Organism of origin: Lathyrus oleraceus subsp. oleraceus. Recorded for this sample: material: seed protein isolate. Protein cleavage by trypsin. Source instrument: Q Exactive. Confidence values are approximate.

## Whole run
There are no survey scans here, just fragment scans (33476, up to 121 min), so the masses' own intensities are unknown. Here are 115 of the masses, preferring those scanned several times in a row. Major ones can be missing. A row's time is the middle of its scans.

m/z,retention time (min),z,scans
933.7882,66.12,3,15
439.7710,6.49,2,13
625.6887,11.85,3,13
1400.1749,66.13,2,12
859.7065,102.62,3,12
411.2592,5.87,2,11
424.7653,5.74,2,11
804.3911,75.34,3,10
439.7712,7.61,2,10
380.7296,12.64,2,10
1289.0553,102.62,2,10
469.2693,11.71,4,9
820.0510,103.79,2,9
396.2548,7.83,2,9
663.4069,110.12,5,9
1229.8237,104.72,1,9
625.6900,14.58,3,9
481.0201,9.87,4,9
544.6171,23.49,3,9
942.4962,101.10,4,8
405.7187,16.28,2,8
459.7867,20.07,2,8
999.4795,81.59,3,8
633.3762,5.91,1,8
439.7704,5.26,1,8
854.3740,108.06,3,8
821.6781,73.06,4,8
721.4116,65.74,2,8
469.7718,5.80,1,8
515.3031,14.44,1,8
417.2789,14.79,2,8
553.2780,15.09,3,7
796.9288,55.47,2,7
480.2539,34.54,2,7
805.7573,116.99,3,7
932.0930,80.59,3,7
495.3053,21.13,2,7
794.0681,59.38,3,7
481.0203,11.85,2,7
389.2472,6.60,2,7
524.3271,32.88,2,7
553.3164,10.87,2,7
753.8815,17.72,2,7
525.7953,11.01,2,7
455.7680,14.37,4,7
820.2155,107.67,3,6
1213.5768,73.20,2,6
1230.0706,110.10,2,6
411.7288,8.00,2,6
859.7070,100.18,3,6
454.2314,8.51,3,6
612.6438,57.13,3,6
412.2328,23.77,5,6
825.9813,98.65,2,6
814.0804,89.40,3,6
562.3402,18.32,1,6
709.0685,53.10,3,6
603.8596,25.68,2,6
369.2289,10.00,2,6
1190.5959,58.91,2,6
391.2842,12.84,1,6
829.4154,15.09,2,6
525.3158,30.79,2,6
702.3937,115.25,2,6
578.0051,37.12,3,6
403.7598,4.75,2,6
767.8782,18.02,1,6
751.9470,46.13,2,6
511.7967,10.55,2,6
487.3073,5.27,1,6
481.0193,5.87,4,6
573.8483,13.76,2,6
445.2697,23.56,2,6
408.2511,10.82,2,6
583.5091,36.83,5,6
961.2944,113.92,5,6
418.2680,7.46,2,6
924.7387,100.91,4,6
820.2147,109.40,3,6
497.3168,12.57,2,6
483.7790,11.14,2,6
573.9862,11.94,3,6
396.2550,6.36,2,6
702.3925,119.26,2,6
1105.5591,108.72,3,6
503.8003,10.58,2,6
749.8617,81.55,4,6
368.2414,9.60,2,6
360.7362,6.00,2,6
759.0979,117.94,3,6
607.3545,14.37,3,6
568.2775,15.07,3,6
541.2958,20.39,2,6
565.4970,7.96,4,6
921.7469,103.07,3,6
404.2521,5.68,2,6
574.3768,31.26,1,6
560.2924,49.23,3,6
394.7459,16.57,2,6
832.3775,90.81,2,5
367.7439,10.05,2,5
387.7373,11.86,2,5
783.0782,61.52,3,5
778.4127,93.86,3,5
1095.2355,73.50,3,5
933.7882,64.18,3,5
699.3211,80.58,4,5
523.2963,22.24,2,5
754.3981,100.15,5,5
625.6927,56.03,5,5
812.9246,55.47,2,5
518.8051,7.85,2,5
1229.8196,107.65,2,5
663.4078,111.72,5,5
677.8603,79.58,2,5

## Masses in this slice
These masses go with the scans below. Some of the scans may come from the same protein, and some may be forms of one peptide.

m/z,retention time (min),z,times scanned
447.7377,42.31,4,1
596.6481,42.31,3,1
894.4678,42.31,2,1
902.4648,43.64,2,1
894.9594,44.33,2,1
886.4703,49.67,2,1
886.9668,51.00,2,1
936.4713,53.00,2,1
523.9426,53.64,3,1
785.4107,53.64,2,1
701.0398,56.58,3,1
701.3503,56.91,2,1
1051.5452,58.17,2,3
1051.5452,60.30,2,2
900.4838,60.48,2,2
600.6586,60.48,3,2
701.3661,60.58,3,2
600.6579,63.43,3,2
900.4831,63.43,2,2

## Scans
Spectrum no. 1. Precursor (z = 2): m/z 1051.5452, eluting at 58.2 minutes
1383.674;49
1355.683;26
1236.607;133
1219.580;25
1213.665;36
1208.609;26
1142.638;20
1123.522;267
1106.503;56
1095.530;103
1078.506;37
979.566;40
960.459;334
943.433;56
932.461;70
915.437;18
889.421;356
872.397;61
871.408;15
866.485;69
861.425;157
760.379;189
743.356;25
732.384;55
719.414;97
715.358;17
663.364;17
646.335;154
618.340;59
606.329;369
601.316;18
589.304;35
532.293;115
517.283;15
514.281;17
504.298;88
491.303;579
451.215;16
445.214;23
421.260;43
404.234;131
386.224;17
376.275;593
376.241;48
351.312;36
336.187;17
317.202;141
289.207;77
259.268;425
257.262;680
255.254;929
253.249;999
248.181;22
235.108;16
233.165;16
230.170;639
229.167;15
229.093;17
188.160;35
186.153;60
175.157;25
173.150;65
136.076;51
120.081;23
Annotation: 120.081 is F immonium | 136.076 is Y immonium | 229.093 is internal NN | 230.170 is tag ion | 235.108 is internal AY | 289.207 is a1 | 317.202 is b1 | 376.241 is a2 | 376.275 is y1 | 386.224 is b2-H2O | 404.234 is b2 | 491.303 is y2 | 504.298 is a3 | 514.281 is b3-H2O | 532.293 is b3 | 589.304 is y3-NH3 | 606.329 is y3 | 618.340 is a4 | 646.335 is b4 | 719.414 is y4 | 732.384 is a5 | 743.356 is b5-NH3 | 760.379 is b5 | 861.425 is a6 | 866.485 is y5 | 871.408 is b6-H2O | 872.397 is b6-NH3 | 889.421 is b6 | 932.461 is a7 | 943.433 is b7-NH3 | 960.459 is b7 | 979.566 is y6 | 1095.530 is a8 | 1106.503 is b8-NH3 | 1123.522 is b8 | 1142.638 is y7 | 1208.609 is a9 | 1213.665 is y8 | 1219.580 is b9-NH3 | 1236.607 is b9 | 1355.683 is a10 | 1383.674 is b10
Proposed peptide: [TMT6plex]-SSQNNEAYLFIN[Deamidated]DK[TMT6plex] 99%
From: Albumin-2 (P08688)

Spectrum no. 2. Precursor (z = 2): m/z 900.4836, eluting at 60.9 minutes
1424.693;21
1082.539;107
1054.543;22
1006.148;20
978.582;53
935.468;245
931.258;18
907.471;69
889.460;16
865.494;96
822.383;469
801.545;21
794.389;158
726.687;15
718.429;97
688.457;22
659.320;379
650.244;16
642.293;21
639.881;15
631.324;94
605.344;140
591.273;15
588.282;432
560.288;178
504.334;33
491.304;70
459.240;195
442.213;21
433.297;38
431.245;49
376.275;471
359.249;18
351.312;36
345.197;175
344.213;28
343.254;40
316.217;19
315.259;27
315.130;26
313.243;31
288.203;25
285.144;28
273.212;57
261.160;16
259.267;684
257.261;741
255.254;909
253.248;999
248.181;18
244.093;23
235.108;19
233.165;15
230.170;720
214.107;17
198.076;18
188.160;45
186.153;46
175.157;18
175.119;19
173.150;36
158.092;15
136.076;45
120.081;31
Annotation: 120.081 is F immonium | 136.076 is Y immonium | 230.170 is tag ion | 315.130 is internal NEA | 345.197 is b1 | 359.249 is y1-NH3 | 376.275 is y1 | 431.245 is a2 | 442.213 is b2-NH3 | 459.240 is b2 | 491.304 is y2 | 560.288 is a3 | 588.282 is b3 | 605.344 is y3 | 631.324 is a4 | 642.293 is b4-NH3 | 659.320 is b4 | 718.429 is y4 | 794.389 is a5 | 822.383 is b5 | 865.494 is y5 | 907.471 is a6 | 935.468 is b6 | 978.582 is y6 | 1054.543 is a7 | 1082.539 is b7 | 1424.693 is b10
Proposed peptide: [TMT6plex]-N[Deamidated]NEAYLFINDK[TMT6plex] 55%; alternatively [TMT6plex]-NN[Deamidated]EAYLFINDK[TMT6plex] 40%
Too few site-determining ions to place the modification firmly.
From: Albumin-2 (P08688)

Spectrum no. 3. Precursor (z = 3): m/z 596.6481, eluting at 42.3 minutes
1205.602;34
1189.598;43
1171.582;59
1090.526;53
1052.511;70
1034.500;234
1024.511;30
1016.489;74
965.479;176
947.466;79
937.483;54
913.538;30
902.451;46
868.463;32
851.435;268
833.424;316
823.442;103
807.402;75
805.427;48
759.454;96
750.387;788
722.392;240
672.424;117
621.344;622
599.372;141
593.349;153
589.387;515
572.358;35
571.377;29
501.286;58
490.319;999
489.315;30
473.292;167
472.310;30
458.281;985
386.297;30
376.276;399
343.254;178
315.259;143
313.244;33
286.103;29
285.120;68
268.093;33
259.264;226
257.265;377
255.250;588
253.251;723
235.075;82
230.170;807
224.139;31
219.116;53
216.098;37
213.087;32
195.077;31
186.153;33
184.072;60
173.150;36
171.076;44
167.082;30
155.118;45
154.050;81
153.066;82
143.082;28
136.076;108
Annotation: 136.076 is Y immonium | 216.098 is internal TN | 230.170 is tag ion | 235.075 is internal SM[Oxidation] | 315.259 is a1 | 343.254 is b1 | 376.276 is y1 | 458.281 is b2 | 472.310 is y2-H2O | 473.292 is y2-NH3 | 490.319 is y2 | 571.377 is y3-H2O | 572.358 is y3-NH3 | 589.387 is y3 | 593.349 is a3 | 621.344 is b3 | 672.424 is y4-CH4SO | 722.392 is a4 | 750.387 is b4 | 759.454 is y5-CH4SO | 823.442 is a5 | 833.424 is b5-H2O | 851.435 is b5 | 937.483 is a6 | 947.466 is b6-H2O | 965.479 is b6 | 1024.511 is a7 | 1034.500 is b7-H2O | 1052.511 is b7
Proposed peptide: [TMT6plex]-IDYETNSM[Oxidation]VNK[TMT6plex] 99%
From: Albumin-2 (P08688)

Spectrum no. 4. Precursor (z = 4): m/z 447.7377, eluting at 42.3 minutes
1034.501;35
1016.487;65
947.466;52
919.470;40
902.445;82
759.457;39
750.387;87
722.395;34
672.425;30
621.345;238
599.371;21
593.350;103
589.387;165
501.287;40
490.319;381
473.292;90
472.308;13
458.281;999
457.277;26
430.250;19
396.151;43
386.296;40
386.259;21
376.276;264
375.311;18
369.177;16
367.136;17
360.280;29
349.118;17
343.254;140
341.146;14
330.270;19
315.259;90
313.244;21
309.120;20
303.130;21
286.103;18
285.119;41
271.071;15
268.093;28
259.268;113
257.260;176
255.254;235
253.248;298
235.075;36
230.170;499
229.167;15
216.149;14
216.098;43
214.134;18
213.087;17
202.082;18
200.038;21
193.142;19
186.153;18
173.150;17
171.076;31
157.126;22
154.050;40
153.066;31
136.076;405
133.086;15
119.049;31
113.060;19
The same neutral mass as scan 3, at another charge and at about the same time. The peaks in common include scan 3's b1, b2, b3, b4, y1, y2 and y3.
Annotation: 136.076 is Y immonium | 202.082 is internal NS | 216.098 is internal TN | 230.170 is tag ion | 235.075 is internal SM[Oxidation] | 285.119 is internal TNS-H2O | 303.130 is internal TNS | 315.259 is a1 | 343.254 is b1 | 349.118 is internal NSM[Oxidation] | 376.276 is y1 | 458.281 is b2 | 472.308 is y2-H2O | 473.292 is y2-NH3 | 490.319 is y2 | 589.387 is y3 | 593.350 is a3 | 621.345 is b3 | 672.425 is y4-CH4SO | 722.395 is a4 | 750.387 is b4 | 759.457 is y5-CH4SO | 947.466 is b6-H2O | 1034.501 is b7-H2O
Proposed peptide: [TMT6plex]-IDYETNSM[Oxidation]VNK[TMT6plex] 99%
From: Albumin-2 (P08688)

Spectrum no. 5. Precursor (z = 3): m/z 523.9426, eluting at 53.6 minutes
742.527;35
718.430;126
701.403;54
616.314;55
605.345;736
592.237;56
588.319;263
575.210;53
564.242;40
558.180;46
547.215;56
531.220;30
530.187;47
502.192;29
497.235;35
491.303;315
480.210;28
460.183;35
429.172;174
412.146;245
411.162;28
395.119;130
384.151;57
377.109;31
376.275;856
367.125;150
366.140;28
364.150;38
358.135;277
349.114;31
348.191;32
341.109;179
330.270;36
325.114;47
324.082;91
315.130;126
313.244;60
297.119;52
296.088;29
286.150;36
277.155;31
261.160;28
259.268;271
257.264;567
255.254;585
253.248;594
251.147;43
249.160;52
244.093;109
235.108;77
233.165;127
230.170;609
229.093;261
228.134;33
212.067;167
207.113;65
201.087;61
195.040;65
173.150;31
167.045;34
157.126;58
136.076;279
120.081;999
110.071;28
Annotation: 120.081 is F immonium | 136.076 is Y immonium | 201.087 is internal EA | 207.113 is internal AY-CO | 212.067 is b2-NH3 | 228.134 is internal IN | 229.093 is b2 | 230.170 is tag ion | 233.165 is internal LF-CO | 235.108 is internal AY | 244.093 is internal NE | 249.160 is internal YL-CO | 261.160 is internal LF | 277.155 is internal YL | 297.119 is internal NEA-H2O | 315.130 is internal NEA | 341.109 is b3-NH3 | 348.191 is internal AYL | 358.135 is b3 | 364.150 is internal EAY | 376.275 is y1 | 411.162 is b4-H2O | 412.146 is b4-NH3 | 429.172 is b4 | 491.303 is y2 | 564.242 is a5 | 575.210 is b5-NH3 | 588.319 is y3-NH3 | 592.237 is b5 | 605.345 is y3 | 701.403 is y4-NH3 | 718.430 is y4
Proposed peptide: NNEAYLFINDK[TMT6plex] 99%
From: Albumin-2 (P08688)

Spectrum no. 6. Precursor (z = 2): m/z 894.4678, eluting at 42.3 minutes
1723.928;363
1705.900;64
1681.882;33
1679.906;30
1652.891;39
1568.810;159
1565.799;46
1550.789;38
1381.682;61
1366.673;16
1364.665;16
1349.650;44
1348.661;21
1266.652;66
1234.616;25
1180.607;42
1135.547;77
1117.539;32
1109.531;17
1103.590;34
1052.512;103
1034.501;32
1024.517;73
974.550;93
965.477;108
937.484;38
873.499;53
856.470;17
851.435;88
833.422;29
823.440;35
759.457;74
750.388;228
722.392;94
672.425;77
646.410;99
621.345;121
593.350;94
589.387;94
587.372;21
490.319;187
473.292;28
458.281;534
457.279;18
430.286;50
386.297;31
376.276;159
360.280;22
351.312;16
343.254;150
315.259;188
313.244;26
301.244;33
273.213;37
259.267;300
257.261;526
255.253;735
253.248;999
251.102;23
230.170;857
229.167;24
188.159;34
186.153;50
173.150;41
The same neutral mass as scan 4, in a different charge state and at about the same time. The peaks in common include scan 4's b1, b2, b3, b4, y1, y2 and y3.
Annotation: 230.170 is tag ion | 315.259 is a1 | 343.254 is b1 | 376.276 is y1 | 430.286 is a2 | 458.281 is b2 | 473.292 is y2-NH3 | 490.319 is y2 | 589.387 is y3 | 593.350 is a3 | 621.345 is b3 | 672.425 is y4-CH4SO | 722.392 is a4 | 750.388 is b4 | 759.457 is y5-CH4SO | 823.440 is a5 | 833.422 is b5-H2O | 851.435 is b5 | 873.499 is y6-CH4SO | 937.484 is a6 | 965.477 is b6 | 974.550 is y7-CH4SO | 1024.517 is a7 | 1034.501 is b7-H2O | 1052.512 is b7 | 1103.590 is y8-CH4SO | 1135.547 is b8-CH4SO | 1234.616 is b9-CH4SO | 1266.652 is y9-CH4SO | 1348.661 is b10-CH4SO | 1381.682 is y10-CH4SO
Proposed peptide: [TMT6plex]-IDYETNSM[Oxidation]VNK[TMT6plex] 99%
From: Albumin-2 (P08688)

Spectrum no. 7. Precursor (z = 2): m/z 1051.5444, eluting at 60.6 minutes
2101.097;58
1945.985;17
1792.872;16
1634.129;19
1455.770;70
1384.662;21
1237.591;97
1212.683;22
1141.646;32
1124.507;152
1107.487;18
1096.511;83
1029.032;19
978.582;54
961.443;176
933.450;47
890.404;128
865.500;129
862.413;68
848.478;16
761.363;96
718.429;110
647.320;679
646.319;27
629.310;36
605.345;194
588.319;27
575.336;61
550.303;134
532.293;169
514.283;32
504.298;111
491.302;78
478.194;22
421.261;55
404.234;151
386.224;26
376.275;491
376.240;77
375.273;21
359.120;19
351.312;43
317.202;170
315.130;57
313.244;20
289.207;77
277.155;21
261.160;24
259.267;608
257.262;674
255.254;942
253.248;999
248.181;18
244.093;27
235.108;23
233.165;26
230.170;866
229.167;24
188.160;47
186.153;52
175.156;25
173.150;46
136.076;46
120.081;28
The same precursor as scan 1, but 2 min later. A modification may sit on another residue here, which would move the fragments between the two sites. Shared peaks include that scan's b1, b2, b3, y1 and y2.
Annotation: 120.081 is F immonium | 136.076 is Y immonium | 230.170 is tag ion | 233.165 is internal LF-CO | 235.108 is internal AY | 244.093 is internal QN[Deamidated] | 261.160 is internal LF | 277.155 is internal YL | 289.207 is a1 | 315.130 is internal NEA | 317.202 is b1 | 359.120 is internal N[Deamidated]NE | 376.240 is a2 | 376.275 is y1 | 386.224 is b2-H2O | 404.234 is b2 | 478.194 is internal NEAY | 491.302 is y2 | 504.298 is a3 | 514.283 is b3-H2O | 532.293 is b3 | 588.319 is y3-NH3 | 605.345 is y3 | 629.310 is b4-H2O | 647.320 is b4 | 718.429 is y4 | 761.363 is b5 | 848.478 is y5-NH3 | 862.413 is a6 | 865.500 is y5 | 890.404 is b6 | 933.450 is a7 | 961.443 is b7 | 978.582 is y6 | 1096.511 is a8 | 1107.487 is b8-NH3 | 1124.507 is b8 | 1141.646 is y7 | 1212.683 is y8 | 1237.591 is b9 | 1384.662 is b10 | 1455.770 is y10
Proposed peptide: [TMT6plex]-SSQN[Deamidated]NEAYLFINDK[TMT6plex] 99%
From: Albumin-2 (P08688)

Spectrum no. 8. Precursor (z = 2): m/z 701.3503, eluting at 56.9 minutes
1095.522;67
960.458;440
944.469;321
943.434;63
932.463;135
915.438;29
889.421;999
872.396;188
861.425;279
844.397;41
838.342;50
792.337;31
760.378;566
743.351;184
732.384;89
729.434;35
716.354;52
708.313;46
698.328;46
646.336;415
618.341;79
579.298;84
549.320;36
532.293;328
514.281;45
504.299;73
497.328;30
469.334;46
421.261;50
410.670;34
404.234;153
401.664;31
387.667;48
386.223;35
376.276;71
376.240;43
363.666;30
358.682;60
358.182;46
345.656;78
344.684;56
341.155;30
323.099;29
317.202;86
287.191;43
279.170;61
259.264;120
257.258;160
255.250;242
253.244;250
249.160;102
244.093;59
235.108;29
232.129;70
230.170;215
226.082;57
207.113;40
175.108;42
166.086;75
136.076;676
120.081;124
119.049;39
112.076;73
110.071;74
Against scan 7, the neutral mass is about 700.39 Da lighter. Shared peaks include scan 7's b1, b2 and b3.
Annotation: 120.081 is F immonium | 136.076 is Y immonium | 166.086 is y1 | 207.113 is internal AY-CO | 226.082 is internal NE-H2O | 230.170 is tag ion | 235.108 is internal AY | 244.093 is internal NE | 279.170 is y2 | 317.202 is b1 | 376.240 is a2 | 386.223 is b2-H2O | 404.234 is b2 | 504.299 is a3 | 514.281 is b3-H2O | 532.293 is b3 | 618.341 is a4 | 646.336 is b4 | 732.384 is a5 | 743.351 is b5-NH3 | 760.378 is b5 | 861.425 is a6 | 872.396 is b6-NH3 | 889.421 is b6 | 932.463 is a7 | 943.434 is b7-NH3 | 960.458 is b7
Proposed peptide: [TMT6plex]-SSQNNEAYLF 99%
From: Albumin-2 (P08688)

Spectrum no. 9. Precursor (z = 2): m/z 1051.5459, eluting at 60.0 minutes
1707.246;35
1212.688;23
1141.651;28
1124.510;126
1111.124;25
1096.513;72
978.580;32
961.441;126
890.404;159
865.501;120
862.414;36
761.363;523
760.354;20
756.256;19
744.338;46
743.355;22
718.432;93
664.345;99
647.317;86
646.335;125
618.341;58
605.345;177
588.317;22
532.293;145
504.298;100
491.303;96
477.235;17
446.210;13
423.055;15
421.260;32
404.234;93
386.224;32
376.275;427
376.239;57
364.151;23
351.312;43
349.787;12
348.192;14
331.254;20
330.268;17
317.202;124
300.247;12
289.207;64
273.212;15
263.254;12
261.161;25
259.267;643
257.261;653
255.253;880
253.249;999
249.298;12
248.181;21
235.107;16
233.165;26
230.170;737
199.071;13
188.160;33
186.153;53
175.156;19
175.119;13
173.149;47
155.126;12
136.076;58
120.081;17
The same precursor as scan 1, but 2 min later. A modification may sit on another residue here, which would move the fragments between the two sites. Shared peaks include scan 1's b1, b2, b3, b4, y1 and y2.
Annotation: 120.081 is F immonium | 136.076 is Y immonium | 230.170 is tag ion | 289.207 is a1 | 317.202 is b1 | 348.192 is internal AYL | 364.151 is internal EAY | 376.239 is a2 | 376.275 is y1 | 386.224 is b2-H2O | 404.234 is b2 | 477.235 is internal EAYL | 491.303 is y2 | 504.298 is a3 | 532.293 is b3 | 588.317 is y3-NH3 | 605.345 is y3 | 618.341 is a4 | 646.335 is b4 | 718.432 is y4 | 743.355 is b5-H2O | 744.338 is b5-NH3 | 761.363 is b5 | 862.414 is a6 | 865.501 is y5 | 890.404 is b6 | 961.441 is b7 | 978.580 is y6 | 1096.513 is a8 | 1124.510 is b8 | 1141.651 is y7 | 1212.688 is y8
Proposed peptide: [TMT6plex]-SSQNN[Deamidated]EAYLFINDK[TMT6plex] 95%; alternatively [TMT6plex]-SSQN[Deamidated]NEAYLFINDK[TMT6plex] 5%
Too few site-determining ions to place the modification firmly.
From: Albumin-2 (P08688)

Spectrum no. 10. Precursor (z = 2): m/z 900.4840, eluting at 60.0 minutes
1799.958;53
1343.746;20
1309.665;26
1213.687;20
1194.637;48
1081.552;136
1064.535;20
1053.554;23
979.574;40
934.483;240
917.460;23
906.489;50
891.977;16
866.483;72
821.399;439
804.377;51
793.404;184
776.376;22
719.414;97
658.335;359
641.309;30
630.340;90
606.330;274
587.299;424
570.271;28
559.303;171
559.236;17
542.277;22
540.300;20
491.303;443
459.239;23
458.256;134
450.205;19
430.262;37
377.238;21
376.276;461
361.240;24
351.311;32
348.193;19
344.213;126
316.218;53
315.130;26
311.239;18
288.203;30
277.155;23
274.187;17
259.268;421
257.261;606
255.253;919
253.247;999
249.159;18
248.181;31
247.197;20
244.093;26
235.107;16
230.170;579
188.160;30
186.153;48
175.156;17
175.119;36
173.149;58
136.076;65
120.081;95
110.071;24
Compared with scan 1, the neutral mass is about 302.12 Da lighter. The peaks in common include scan 1's y1, y2, y3, y4, y5 and y6. Moved by the same mass: scan 1's b4 to 344.213 (b1 here), b5 to 458.256 (b2 here), b6 to 587.299 (b3 here), b7 to 658.335 (b4 here), b8 to 821.399 (b5 here).
Annotation: 120.081 is F immonium | 136.076 is Y immonium | 230.170 is tag ion | 235.107 is internal AY | 244.093 is internal NE | 249.159 is internal YL-CO | 277.155 is internal YL | 315.130 is internal NEA | 316.218 is a1 | 344.213 is b1 | 348.193 is internal AYL | 376.276 is y1 | 430.262 is a2 | 458.256 is b2 | 491.303 is y2 | 559.303 is a3 | 570.271 is b3-NH3 | 587.299 is b3 | 606.330 is y3 | 630.340 is a4 | 641.309 is b4-NH3 | 658.335 is b4 | 719.414 is y4 | 793.404 is a5 | 804.377 is b5-NH3 | 821.399 is b5 | 866.483 is y5 | 891.977 is p-NH3²⁺ | 906.489 is a6 | 917.460 is b6-NH3 | 934.483 is b6 | 979.574 is y6 | 1053.554 is a7 | 1064.535 is b7-NH3 | 1081.552 is b7 | 1194.637 is b8 | 1309.665 is b9 | 1799.958 is p
Proposed peptide: [TMT6plex]-NNEAYLFIN[Deamidated]DK[TMT6plex] 99%
From: Albumin-2 (P08688)

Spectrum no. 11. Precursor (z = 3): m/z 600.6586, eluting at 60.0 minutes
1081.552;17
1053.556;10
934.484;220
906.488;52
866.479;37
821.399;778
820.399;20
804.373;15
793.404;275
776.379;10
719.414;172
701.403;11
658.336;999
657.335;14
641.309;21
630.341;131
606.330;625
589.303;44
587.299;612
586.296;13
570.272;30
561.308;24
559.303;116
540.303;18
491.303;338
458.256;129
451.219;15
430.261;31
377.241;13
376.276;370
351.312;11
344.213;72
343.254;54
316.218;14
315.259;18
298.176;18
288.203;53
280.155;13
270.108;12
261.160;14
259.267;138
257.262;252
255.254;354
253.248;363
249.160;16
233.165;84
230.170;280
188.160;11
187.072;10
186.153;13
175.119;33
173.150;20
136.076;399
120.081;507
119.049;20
The same neutral mass as scan 10, in a different charge state and at about the same time. Shared peaks include scan 10's b5, b6, b7, y1, y2, y3, y4 and y5.
Annotation: 120.081 is F immonium | 136.076 is Y immonium | 230.170 is tag ion | 233.165 is internal LF-CO | 261.160 is internal LF | 316.218 is a1 | 344.213 is b1 | 376.276 is y1 | 430.261 is a2 | 458.256 is b2 | 491.303 is y2 | 559.303 is a3 | 570.272 is b3-NH3 | 587.299 is b3 | 589.303 is y3-NH3 | 606.330 is y3 | 630.341 is a4 | 641.309 is b4-NH3 | 658.336 is b4 | 701.403 is y4-H2O | 719.414 is y4 | 793.404 is a5 | 804.373 is b5-NH3 | 821.399 is b5 | 866.479 is y5 | 906.488 is a6 | 934.484 is b6 | 1053.556 is a7 | 1081.552 is b7
Proposed peptide: [TMT6plex]-NNEAYLFIN[Deamidated]DK[TMT6plex] 99%
From: Albumin-2 (P08688)

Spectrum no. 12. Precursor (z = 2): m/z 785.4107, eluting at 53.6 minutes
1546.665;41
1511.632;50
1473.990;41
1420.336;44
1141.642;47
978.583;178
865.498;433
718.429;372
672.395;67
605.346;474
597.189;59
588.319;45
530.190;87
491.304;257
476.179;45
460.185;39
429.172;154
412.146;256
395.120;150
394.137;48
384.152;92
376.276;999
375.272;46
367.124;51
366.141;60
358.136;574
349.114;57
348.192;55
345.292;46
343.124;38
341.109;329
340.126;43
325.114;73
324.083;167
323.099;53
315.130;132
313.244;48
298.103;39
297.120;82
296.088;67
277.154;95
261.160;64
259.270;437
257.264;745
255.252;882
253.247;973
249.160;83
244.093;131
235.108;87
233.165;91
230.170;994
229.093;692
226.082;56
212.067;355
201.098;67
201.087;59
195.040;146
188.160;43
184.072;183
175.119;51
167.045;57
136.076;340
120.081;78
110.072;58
Same neutral mass as scan 5, in a different charge state and at about the same time. Shared peaks include that scan's b2, b3, b4, y1, y2, y3 and y4.
Annotation: 120.081 is F immonium | 136.076 is Y immonium | 201.087 is internal EA | 201.098 is a2 | 212.067 is b2-NH3 | 226.082 is internal NE-H2O | 229.093 is b2 | 230.170 is tag ion | 233.165 is internal LF-CO | 235.108 is internal AY | 244.093 is internal NE | 249.160 is internal YL-CO | 261.160 is internal LF | 277.154 is internal YL | 297.120 is internal NEA-H2O | 315.130 is internal NEA | 340.126 is b3-H2O | 341.109 is b3-NH3 | 348.192 is internal AYL | 358.136 is b3 | 376.276 is y1 | 412.146 is b4-NH3 | 429.172 is b4 | 491.304 is y2 | 588.319 is y3-NH3 | 605.346 is y3 | 718.429 is y4 | 865.498 is y5 | 978.583 is y6 | 1141.642 is y7
Proposed peptide: NNEAYLFINDK[TMT6plex] 99%
From: Albumin-2 (P08688)

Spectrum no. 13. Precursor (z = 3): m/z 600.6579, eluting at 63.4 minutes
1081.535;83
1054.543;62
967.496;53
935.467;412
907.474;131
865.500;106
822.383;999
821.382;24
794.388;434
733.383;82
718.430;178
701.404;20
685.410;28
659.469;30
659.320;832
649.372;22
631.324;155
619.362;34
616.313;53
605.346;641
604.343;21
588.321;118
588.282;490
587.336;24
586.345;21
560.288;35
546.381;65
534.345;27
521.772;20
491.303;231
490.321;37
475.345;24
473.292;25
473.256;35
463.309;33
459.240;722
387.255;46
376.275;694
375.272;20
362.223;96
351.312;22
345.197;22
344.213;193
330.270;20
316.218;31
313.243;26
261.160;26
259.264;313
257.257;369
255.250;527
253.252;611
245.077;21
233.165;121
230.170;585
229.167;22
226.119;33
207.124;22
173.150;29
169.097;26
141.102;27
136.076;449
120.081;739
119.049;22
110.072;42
Same neutral mass as scan 10, at another charge, but 3 min later. A modification may sit on another residue here, which would move the fragments between the two sites. Shared peaks include scan 10's b1, y1 and y2.
Annotation: 120.081 is F immonium | 136.076 is Y immonium | 230.170 is tag ion | 233.165 is internal LF-CO | 245.077 is internal N[Deamidated]E | 261.160 is internal LF | 316.218 is a1 | 344.213 is b1 | 376.275 is y1 | 459.240 is b2 | 473.292 is y2-H2O | 491.303 is y2 | 560.288 is a3 | 587.336 is y3-H2O | 588.282 is b3 | 588.321 is y3-NH3 | 605.346 is y3 | 631.324 is a4 | 659.320 is b4 | 701.404 is y4-NH3 | 718.430 is y4 | 794.388 is a5 | 822.383 is b5 | 865.500 is y5 | 907.474 is a6 | 935.467 is b6
Proposed peptide: [TMT6plex]-NN[Deamidated]EAYLFINDK[TMT6plex] 90%; alternatively [TMT6plex]-N[Deamidated]NEAYLFINDK[TMT6plex] 10%
Too few site-determining ions to place the modification firmly.
From: Albumin-2 (P08688)

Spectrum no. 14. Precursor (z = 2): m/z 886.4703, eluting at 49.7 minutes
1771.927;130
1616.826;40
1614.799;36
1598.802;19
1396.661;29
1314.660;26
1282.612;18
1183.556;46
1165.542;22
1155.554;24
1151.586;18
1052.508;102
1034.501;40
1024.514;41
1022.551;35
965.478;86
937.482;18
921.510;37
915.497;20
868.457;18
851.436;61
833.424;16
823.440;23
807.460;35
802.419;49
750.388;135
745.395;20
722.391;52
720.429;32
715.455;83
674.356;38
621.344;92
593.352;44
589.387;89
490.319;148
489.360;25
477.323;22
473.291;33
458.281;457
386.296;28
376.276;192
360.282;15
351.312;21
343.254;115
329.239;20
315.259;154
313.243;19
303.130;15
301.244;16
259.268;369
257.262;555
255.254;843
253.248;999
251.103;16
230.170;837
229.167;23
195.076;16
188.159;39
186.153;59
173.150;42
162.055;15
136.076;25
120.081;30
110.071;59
Compared with scan 6, this peptide measures about 16.00 Da lighter. The peaks in common include scan 6's b3, b4, b5, b6, b7, y1, y2 and y3.
Annotation: 136.076 is Y immonium | 230.170 is tag ion | 303.130 is internal TNS | 315.259 is a1 | 343.254 is b1 | 376.276 is y1 | 458.281 is b2 | 473.291 is y2-NH3 | 490.319 is y2 | 589.387 is y3 | 593.352 is a3 | 621.344 is b3 | 720.429 is y4 | 722.391 is a4 | 750.388 is b4 | 807.460 is y5 | 823.440 is a5 | 833.424 is b5-H2O | 851.436 is b5 | 921.510 is y6 | 937.482 is a6 | 965.478 is b6 | 1022.551 is y7 | 1024.514 is a7 | 1034.501 is b7-H2O | 1052.508 is b7 | 1151.586 is y8 | 1155.554 is a8 | 1165.542 is b8-H2O | 1183.556 is b8 | 1282.612 is b9 | 1314.660 is y9 | 1396.661 is b10 | 1771.927 is p
Proposed peptide: [TMT6plex]-IDYETNSMVNK[TMT6plex] 99%
From: Albumin-2 (P08688)

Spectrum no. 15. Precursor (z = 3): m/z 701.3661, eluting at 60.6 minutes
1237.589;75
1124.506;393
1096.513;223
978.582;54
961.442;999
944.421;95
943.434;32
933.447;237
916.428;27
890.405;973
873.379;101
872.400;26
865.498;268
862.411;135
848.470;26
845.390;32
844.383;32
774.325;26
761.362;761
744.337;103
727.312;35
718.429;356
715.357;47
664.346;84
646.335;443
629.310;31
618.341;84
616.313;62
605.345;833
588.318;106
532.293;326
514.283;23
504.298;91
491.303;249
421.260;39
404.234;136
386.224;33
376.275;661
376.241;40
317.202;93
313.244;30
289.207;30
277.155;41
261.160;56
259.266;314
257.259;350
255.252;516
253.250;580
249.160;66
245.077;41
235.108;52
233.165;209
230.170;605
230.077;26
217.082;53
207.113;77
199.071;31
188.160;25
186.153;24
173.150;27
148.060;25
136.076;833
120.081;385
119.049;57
The same neutral mass as scan 1, at another charge, but 2 min later. A modification may sit on another residue here, which would move the fragments between the two sites. Recurring here: scan 1's b1, b2, b3, b4, y1 and y2.
Annotation: 120.081 is F immonium | 136.076 is Y immonium | 207.113 is internal AY-CO | 217.082 is internal N[Deamidated]E-CO | 230.077 is internal NN[Deamidated] | 230.170 is tag ion | 233.165 is internal LF-CO | 235.108 is internal AY | 245.077 is internal N[Deamidated]E | 249.160 is internal YL-CO | 261.160 is internal LF | 277.155 is internal YL | 289.207 is a1 | 317.202 is b1 | 376.241 is a2 | 376.275 is y1 | 386.224 is b2-H2O | 404.234 is b2 | 491.303 is y2 | 504.298 is a3 | 514.283 is b3-H2O | 532.293 is b3 | 588.318 is y3-NH3 | 605.345 is y3 | 618.341 is a4 | 629.310 is b4-NH3 | 646.335 is b4 | 718.429 is y4 | 744.337 is b5-NH3 | 761.362 is b5 | 848.470 is y5-NH3 | 862.411 is a6 | 865.498 is y5 | 872.400 is b6-H2O | 873.379 is b6-NH3 | 890.405 is b6 | 933.447 is a7 | 943.434 is b7-H2O | 944.421 is b7-NH3 | 961.442 is b7 | 978.582 is y6 | 1096.513 is a8 | 1124.506 is b8 | 1237.589 is b9
Proposed peptide: [TMT6plex]-SSQNN[Deamidated]EAYLFINDK[TMT6plex] 98%
From: Albumin-2 (P08688)

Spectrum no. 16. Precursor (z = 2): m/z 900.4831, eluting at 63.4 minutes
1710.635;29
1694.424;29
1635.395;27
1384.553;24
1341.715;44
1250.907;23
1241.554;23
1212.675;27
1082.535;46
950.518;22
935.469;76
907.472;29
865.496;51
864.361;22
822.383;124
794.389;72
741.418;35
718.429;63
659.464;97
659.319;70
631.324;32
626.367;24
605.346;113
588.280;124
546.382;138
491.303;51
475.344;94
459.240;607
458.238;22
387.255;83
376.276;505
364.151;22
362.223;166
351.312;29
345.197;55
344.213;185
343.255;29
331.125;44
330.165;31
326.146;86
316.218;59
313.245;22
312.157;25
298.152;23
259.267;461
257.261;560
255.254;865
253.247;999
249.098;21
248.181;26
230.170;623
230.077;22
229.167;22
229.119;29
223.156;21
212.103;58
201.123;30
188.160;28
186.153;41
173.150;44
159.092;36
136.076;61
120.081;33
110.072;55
The same neutral mass as scan 13, at another charge and at about the same time. Recurring here: that scan's b4, b5, b6, y1, y2, y3, y4 and y5.
Annotation: 120.081 is F immonium | 136.076 is Y immonium | 230.170 is tag ion | 316.218 is a1 | 344.213 is b1 | 364.151 is internal EAY | 376.276 is y1 | 459.240 is b2 | 491.303 is y2 | 588.280 is b3 | 605.346 is y3 | 631.324 is a4 | 659.319 is b4 | 718.429 is y4 | 794.389 is a5 | 822.383 is b5 | 865.496 is y5 | 907.472 is a6 | 935.469 is b6 | 1082.535 is b7 | 1212.675 is y8 | 1341.715 is y9
Proposed peptide: [TMT6plex]-NN[Deamidated]EAYLFINDK[TMT6plex] 95%
From: Albumin-2 (P08688)

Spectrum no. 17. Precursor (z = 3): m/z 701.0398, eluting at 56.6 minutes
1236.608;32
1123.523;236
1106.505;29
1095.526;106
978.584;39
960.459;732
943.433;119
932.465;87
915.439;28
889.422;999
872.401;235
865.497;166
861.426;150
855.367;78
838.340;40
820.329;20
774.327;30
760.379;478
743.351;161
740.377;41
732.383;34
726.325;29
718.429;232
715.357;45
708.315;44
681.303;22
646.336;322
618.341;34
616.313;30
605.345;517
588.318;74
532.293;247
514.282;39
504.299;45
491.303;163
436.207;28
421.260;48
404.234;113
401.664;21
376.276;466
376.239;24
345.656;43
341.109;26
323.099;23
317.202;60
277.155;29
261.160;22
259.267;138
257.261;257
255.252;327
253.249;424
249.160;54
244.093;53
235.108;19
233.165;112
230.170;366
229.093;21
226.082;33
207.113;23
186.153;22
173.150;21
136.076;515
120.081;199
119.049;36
Against scan 7, this peptide measures about 0.98 Da lighter. Shared peaks include scan 7's b2, b3, y1, y2, y3, y4, y5 and y6. Moved by the same mass: scan 7's b4 to 646.336, b5 to 760.379, b6 to 889.422, b7 to 960.459, b8 to 1123.523.
Annotation: 120.081 is F immonium | 136.076 is Y immonium | 207.113 is internal AY-CO | 226.082 is internal NE-H2O | 229.093 is internal NN | 230.170 is tag ion | 233.165 is internal LF-CO | 235.108 is internal AY | 244.093 is internal NE | 249.160 is internal YL-CO | 261.160 is internal LF | 277.155 is internal YL | 317.202 is b1 | 376.239 is a2 | 376.276 is y1 | 404.234 is b2 | 491.303 is y2 | 504.299 is a3 | 514.282 is b3-H2O | 532.293 is b3 | 588.318 is y3-NH3 | 605.345 is y3 | 618.341 is a4 | 646.336 is b4 | 718.429 is y4 | 732.383 is a5 | 743.351 is b5-NH3 | 760.379 is b5 | 861.426 is a6 | 865.497 is y5 | 872.401 is b6-NH3 | 889.422 is b6 | 932.465 is a7 | 943.433 is b7-NH3 | 960.459 is b7 | 978.584 is y6 | 1095.526 is a8 | 1106.505 is b8-NH3 | 1123.523 is b8 | 1236.608 is b9
Proposed peptide: [TMT6plex]-SSQNNEAYLFINDK[TMT6plex] 99%
From: Albumin-2 (P08688)

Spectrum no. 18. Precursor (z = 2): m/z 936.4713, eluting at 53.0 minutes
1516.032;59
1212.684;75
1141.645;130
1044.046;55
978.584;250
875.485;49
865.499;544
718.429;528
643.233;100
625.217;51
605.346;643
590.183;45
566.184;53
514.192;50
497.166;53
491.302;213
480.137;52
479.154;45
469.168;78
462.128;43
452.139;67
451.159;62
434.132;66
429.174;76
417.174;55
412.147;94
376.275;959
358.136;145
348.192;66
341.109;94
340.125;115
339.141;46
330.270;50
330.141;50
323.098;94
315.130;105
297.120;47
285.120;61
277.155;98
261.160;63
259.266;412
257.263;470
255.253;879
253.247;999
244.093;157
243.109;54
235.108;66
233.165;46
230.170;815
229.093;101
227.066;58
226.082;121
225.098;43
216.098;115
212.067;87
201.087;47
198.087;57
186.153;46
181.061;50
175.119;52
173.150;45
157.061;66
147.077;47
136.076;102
Compared with scan 17, this peptide measures about 229.17 Da lighter. Shared peaks include that scan's y1, y2, y3, y4, y5 and y6. Moved by the same mass: that scan's b4 to 417.174.
Annotation: 136.076 is Y immonium | 147.077 is a2 | 157.061 is b2-H2O | 230.170 is tag ion | 285.120 is b3-H2O | 297.120 is internal NEA-H2O | 315.130 is internal NEA | 330.141 is internal SQN | 340.125 is internal NNE-H2O | 348.192 is internal AYL | 358.136 is internal NNE | 376.275 is y1 | 417.174 is b4 | 429.174 is internal NNEA | 491.302 is y2 | 514.192 is b5-NH3 | 605.346 is y3 | 643.233 is b6-NH3 | 718.429 is y4 | 865.499 is y5 | 978.584 is y6 | 1141.645 is y7 | 1212.684 is y8
Proposed peptide: SSQNNEAYLFINDK[TMT6plex] 99%
From: Albumin-2 (P08688)

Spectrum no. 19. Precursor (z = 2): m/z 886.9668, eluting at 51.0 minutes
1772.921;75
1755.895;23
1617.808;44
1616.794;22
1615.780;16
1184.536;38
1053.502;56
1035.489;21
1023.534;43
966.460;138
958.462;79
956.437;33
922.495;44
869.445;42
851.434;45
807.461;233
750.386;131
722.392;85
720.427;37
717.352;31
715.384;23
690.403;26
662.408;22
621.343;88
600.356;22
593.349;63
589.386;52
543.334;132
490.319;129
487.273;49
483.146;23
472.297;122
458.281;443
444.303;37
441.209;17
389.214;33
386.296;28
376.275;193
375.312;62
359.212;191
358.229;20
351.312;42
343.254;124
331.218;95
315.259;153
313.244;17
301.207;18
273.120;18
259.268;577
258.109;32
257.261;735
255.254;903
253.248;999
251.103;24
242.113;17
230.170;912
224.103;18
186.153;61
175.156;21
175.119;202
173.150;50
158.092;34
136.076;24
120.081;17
Compared with scan 14, the neutral mass is about 0.99 Da heavier. Recurring here: scan 14's b3, b4, b5, y1, y2, y3, y4 and y5. Shifted by that mass: scan 14's b6 to 966.460, b7 to 1053.502, b8 to 1184.536, y7 to 1023.534.
Annotation: 136.076 is Y immonium | 230.170 is tag ion | 315.259 is a1 | 343.254 is b1 | 376.275 is y1 | 458.281 is b2 | 490.319 is y2 | 589.386 is y3 | 593.349 is a3 | 621.343 is b3 | 720.427 is y4 | 722.392 is a4 | 750.386 is b4 | 807.461 is y5 | 851.434 is b5 | 966.460 is b6 | 1023.534 is y7 | 1035.489 is b7-H2O | 1053.502 is b7 | 1184.536 is b8 | 1772.921 is p
Proposed peptide: [TMT6plex]-IDYETN[Deamidated]SMVNK[TMT6plex] 99%
From: Albumin-2 (P08688)

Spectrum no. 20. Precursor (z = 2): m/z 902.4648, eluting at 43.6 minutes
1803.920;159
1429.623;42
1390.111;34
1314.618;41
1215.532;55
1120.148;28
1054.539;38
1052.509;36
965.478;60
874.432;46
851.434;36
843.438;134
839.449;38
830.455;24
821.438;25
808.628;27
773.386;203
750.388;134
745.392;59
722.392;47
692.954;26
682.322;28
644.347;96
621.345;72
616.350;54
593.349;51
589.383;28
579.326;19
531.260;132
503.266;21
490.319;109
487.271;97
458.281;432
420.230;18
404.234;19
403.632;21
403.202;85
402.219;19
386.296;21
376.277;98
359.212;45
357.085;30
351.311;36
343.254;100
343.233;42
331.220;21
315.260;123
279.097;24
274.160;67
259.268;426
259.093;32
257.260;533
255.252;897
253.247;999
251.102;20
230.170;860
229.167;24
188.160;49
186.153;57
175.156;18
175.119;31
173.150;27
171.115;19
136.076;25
Against scan 14, this peptide measures about 31.99 Da heavier. The peaks in common include scan 14's b3, b4, b5, b6, b7, y1, y2 and y3. Shifted by that mass: scan 14's b8 to 1215.532, b9 to 1314.618, y5 to 839.449, y7 to 1054.539.
Annotation: 136.076 is Y immonium | 230.170 is tag ion | 315.260 is a1 | 343.254 is b1 | 376.277 is y1 | 420.230 is y5²⁺ | 458.281 is b2 | 490.319 is y2 | 589.383 is y3 | 593.349 is a3 | 621.345 is b3 | 722.392 is a4 | 750.388 is b4 | 821.438 is y5-H2O | 839.449 is y5 | 851.434 is b5 | 965.478 is b6 | 1052.509 is b7 | 1054.539 is y7 | 1215.532 is b8 | 1314.618 is b9 | 1803.920 is p
Proposed peptide: [TMT6plex]-IDYETNSM[Dioxidation]VNK[TMT6plex] 90%
From: Albumin-2 (P08688)

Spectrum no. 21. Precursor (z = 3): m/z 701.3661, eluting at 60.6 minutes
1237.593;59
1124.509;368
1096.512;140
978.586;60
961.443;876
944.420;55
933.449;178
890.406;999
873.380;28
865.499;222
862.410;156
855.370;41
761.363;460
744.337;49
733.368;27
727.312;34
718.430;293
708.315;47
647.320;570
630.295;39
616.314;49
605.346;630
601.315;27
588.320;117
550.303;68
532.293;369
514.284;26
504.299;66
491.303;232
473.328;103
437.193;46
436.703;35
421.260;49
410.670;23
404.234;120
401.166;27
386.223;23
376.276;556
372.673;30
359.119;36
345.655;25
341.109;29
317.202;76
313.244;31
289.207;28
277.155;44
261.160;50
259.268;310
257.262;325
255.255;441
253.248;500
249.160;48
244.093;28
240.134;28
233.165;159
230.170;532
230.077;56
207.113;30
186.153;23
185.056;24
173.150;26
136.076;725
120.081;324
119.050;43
Same precursor as scan 15 and at about the same time. A modification may sit on another residue here, which would move the fragments between the two sites. Recurring here: that scan's b8, b9, y1, y2, y3, y4, y5 and y6.
Annotation: 120.081 is F immonium | 136.076 is Y immonium | 230.077 is internal N[Deamidated]N | 230.170 is tag ion | 233.165 is internal LF-CO | 244.093 is internal QN[Deamidated] | 249.160 is internal YL-CO | 261.160 is internal LF | 277.155 is internal YL | 289.207 is a1 | 317.202 is b1 | 341.109 is internal N[Deamidated]NE-H2O | 359.119 is internal N[Deamidated]NE | 376.276 is y1 | 386.223 is b2-H2O | 404.234 is b2 | 491.303 is y2 | 504.299 is a3 | 514.284 is b3-H2O | 532.293 is b3 | 588.320 is y3-NH3 | 605.346 is y3 | 630.295 is b4-NH3 | 647.320 is b4 | 718.430 is y4 | 733.368 is a5 | 744.337 is b5-NH3 | 761.363 is b5 | 862.410 is a6 | 865.499 is y5 | 873.380 is b6-NH3 | 890.406 is b6 | 933.449 is a7 | 944.420 is b7-NH3 | 961.443 is b7 | 978.586 is y6 | 1096.512 is a8 | 1124.509 is b8 | 1237.593 is b9
Proposed peptide: [TMT6plex]-SSQN[Deamidated]NEAYLFINDK[TMT6plex] 99%
From: Albumin-2 (P08688)

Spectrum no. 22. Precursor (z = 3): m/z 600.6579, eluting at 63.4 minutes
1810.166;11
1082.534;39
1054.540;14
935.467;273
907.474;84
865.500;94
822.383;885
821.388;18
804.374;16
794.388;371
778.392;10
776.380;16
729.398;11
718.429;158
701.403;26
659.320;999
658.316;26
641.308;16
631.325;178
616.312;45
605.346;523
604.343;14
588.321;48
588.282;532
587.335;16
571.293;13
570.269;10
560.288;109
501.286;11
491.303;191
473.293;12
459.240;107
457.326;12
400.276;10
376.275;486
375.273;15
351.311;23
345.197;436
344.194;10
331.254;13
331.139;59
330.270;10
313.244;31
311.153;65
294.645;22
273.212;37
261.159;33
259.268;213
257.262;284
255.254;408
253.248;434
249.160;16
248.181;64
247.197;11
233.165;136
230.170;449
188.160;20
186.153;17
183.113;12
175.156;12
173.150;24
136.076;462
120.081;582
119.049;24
Same precursor as scan 13 and at about the same time. A modification may sit on another residue here, which would move the fragments between the two sites. The peaks in common include scan 13's b4, b5, b6, y1, y2, y3, y4 and y5.
Annotation: 120.081 is F immonium | 136.076 is Y immonium | 230.170 is tag ion | 233.165 is internal LF-CO | 261.159 is internal LF | 345.197 is b1 | 376.275 is y1 | 459.240 is b2 | 473.293 is y2-H2O | 491.303 is y2 | 560.288 is a3 | 570.269 is b3-H2O | 587.335 is y3-H2O | 588.282 is b3 | 588.321 is y3-NH3 | 605.346 is y3 | 631.325 is a4 | 641.308 is b4-H2O | 659.320 is b4 | 701.403 is y4-NH3 | 718.429 is y4 | 794.388 is a5 | 804.374 is b5-H2O | 822.383 is b5 | 865.500 is y5 | 907.474 is a6 | 935.467 is b6 | 1054.540 is a7 | 1082.534 is b7
Proposed peptide: [TMT6plex]-N[Deamidated]NEAYLFINDK[TMT6plex] 98%
From: Albumin-2 (P08688)

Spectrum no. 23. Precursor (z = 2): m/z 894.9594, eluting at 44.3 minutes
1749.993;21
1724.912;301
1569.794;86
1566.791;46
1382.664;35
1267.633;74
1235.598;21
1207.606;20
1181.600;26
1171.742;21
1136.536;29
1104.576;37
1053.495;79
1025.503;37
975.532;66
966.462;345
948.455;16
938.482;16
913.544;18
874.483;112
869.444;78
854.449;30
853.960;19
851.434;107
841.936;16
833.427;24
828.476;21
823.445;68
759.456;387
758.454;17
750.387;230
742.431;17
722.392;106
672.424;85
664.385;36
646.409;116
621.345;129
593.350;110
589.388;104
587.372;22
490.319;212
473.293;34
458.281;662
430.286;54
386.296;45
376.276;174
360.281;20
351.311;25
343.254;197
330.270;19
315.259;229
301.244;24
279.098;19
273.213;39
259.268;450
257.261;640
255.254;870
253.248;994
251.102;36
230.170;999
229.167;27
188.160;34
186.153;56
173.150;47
Relative to scan 3, the neutral mass is about 0.98 Da heavier. The peaks in common include scan 3's b1, b2, b3, b4, b5, y1, y2 and y3. Moved by the same mass: scan 3's b6 to 966.462, b7 to 1053.495.
Annotation: 230.170 is tag ion | 315.259 is a1 | 343.254 is b1 | 376.276 is y1 | 430.286 is a2 | 458.281 is b2 | 473.293 is y2-NH3 | 490.319 is y2 | 589.388 is y3 | 593.350 is a3 | 621.345 is b3 | 672.424 is y4-CH4SO | 722.392 is a4 | 750.387 is b4 | 759.456 is y5-CH4SO | 823.445 is a5 | 833.427 is b5-H2O | 851.434 is b5 | 874.483 is y6-CH4SO | 938.482 is y6 | 948.455 is b6-H2O | 966.462 is b6 | 975.532 is y7-CH4SO | 1025.503 is a7 | 1053.495 is b7 | 1104.576 is y8-CH4SO | 1136.536 is b8-CH4SO | 1235.598 is b9-CH4SO | 1267.633 is y9-CH4SO | 1382.664 is y10-CH4SO
Proposed peptide: [TMT6plex]-IDYETN[Deamidated]SM[Oxidation]VNK[TMT6plex] 99%
From: Albumin-2 (P08688)

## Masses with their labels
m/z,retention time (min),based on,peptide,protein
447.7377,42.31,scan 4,[TMT6plex]-IDYETNSM[Oxidation]VNK[TMT6plex],Albumin-2 (P08688)
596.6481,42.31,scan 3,[TMT6plex]-IDYETNSM[Oxidation]VNK[TMT6plex],Albumin-2 (P08688)
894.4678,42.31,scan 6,[TMT6plex]-IDYETNSM[Oxidation]VNK[TMT6plex],Albumin-2 (P08688)
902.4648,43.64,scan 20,[TMT6plex]-IDYETNSM[Dioxidation]VNK[TMT6plex],Albumin-2 (P08688)
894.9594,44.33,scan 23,[TMT6plex]-IDYETN[Deamidated]SM[Oxidation]VNK[TMT6plex],Albumin-2 (P08688)
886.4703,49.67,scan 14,[TMT6plex]-IDYETNSMVNK[TMT6plex],Albumin-2 (P08688)
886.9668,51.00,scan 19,[TMT6plex]-IDYETN[Deamidated]SMVNK[TMT6plex],Albumin-2 (P08688)
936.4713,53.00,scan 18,SSQNNEAYLFINDK[TMT6plex],Albumin-2 (P08688)
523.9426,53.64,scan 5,NNEAYLFINDK[TMT6plex],Albumin-2 (P08688)
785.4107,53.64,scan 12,NNEAYLFINDK[TMT6plex],Albumin-2 (P08688)
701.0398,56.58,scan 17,[TMT6plex]-SSQNNEAYLFINDK[TMT6plex],Albumin-2 (P08688)
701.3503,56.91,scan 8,[TMT6plex]-SSQNNEAYLF,Albumin-2 (P08688)
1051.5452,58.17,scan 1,[TMT6plex]-SSQNNEAYLFIN[Deamidated]DK[TMT6plex],Albumin-2 (P08688)
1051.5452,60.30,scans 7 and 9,[TMT6plex]-SSQN[Deamidated]NEAYLFINDK[TMT6plex],Albumin-2 (P08688)
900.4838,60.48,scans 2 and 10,[TMT6plex]-NNEAYLFIN[Deamidated]DK[TMT6plex],Albumin-2 (P08688)
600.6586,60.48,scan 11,[TMT6plex]-NNEAYLFIN[Deamidated]DK[TMT6plex],Albumin-2 (P08688)
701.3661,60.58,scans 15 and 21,[TMT6plex]-SSQN[Deamidated]NEAYLFINDK[TMT6plex],Albumin-2 (P08688)
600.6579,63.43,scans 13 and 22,[TMT6plex]-N[Deamidated]NEAYLFINDK[TMT6plex],Albumin-2 (P08688)
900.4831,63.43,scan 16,[TMT6plex]-NN[Deamidated]EAYLFINDK[TMT6plex],Albumin-2 (P08688)

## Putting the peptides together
- Scans 1, 2, 3, 4, 5, 6, 7, 8, 9, 10, 11, 12, 13, 14, 15, 16, 17, 18, 19, 20, 21, 22 and 23: 4 peptides of Albumin-2 (P08688). These scans cover residues 13-26 and 144-154 of its 231 residues.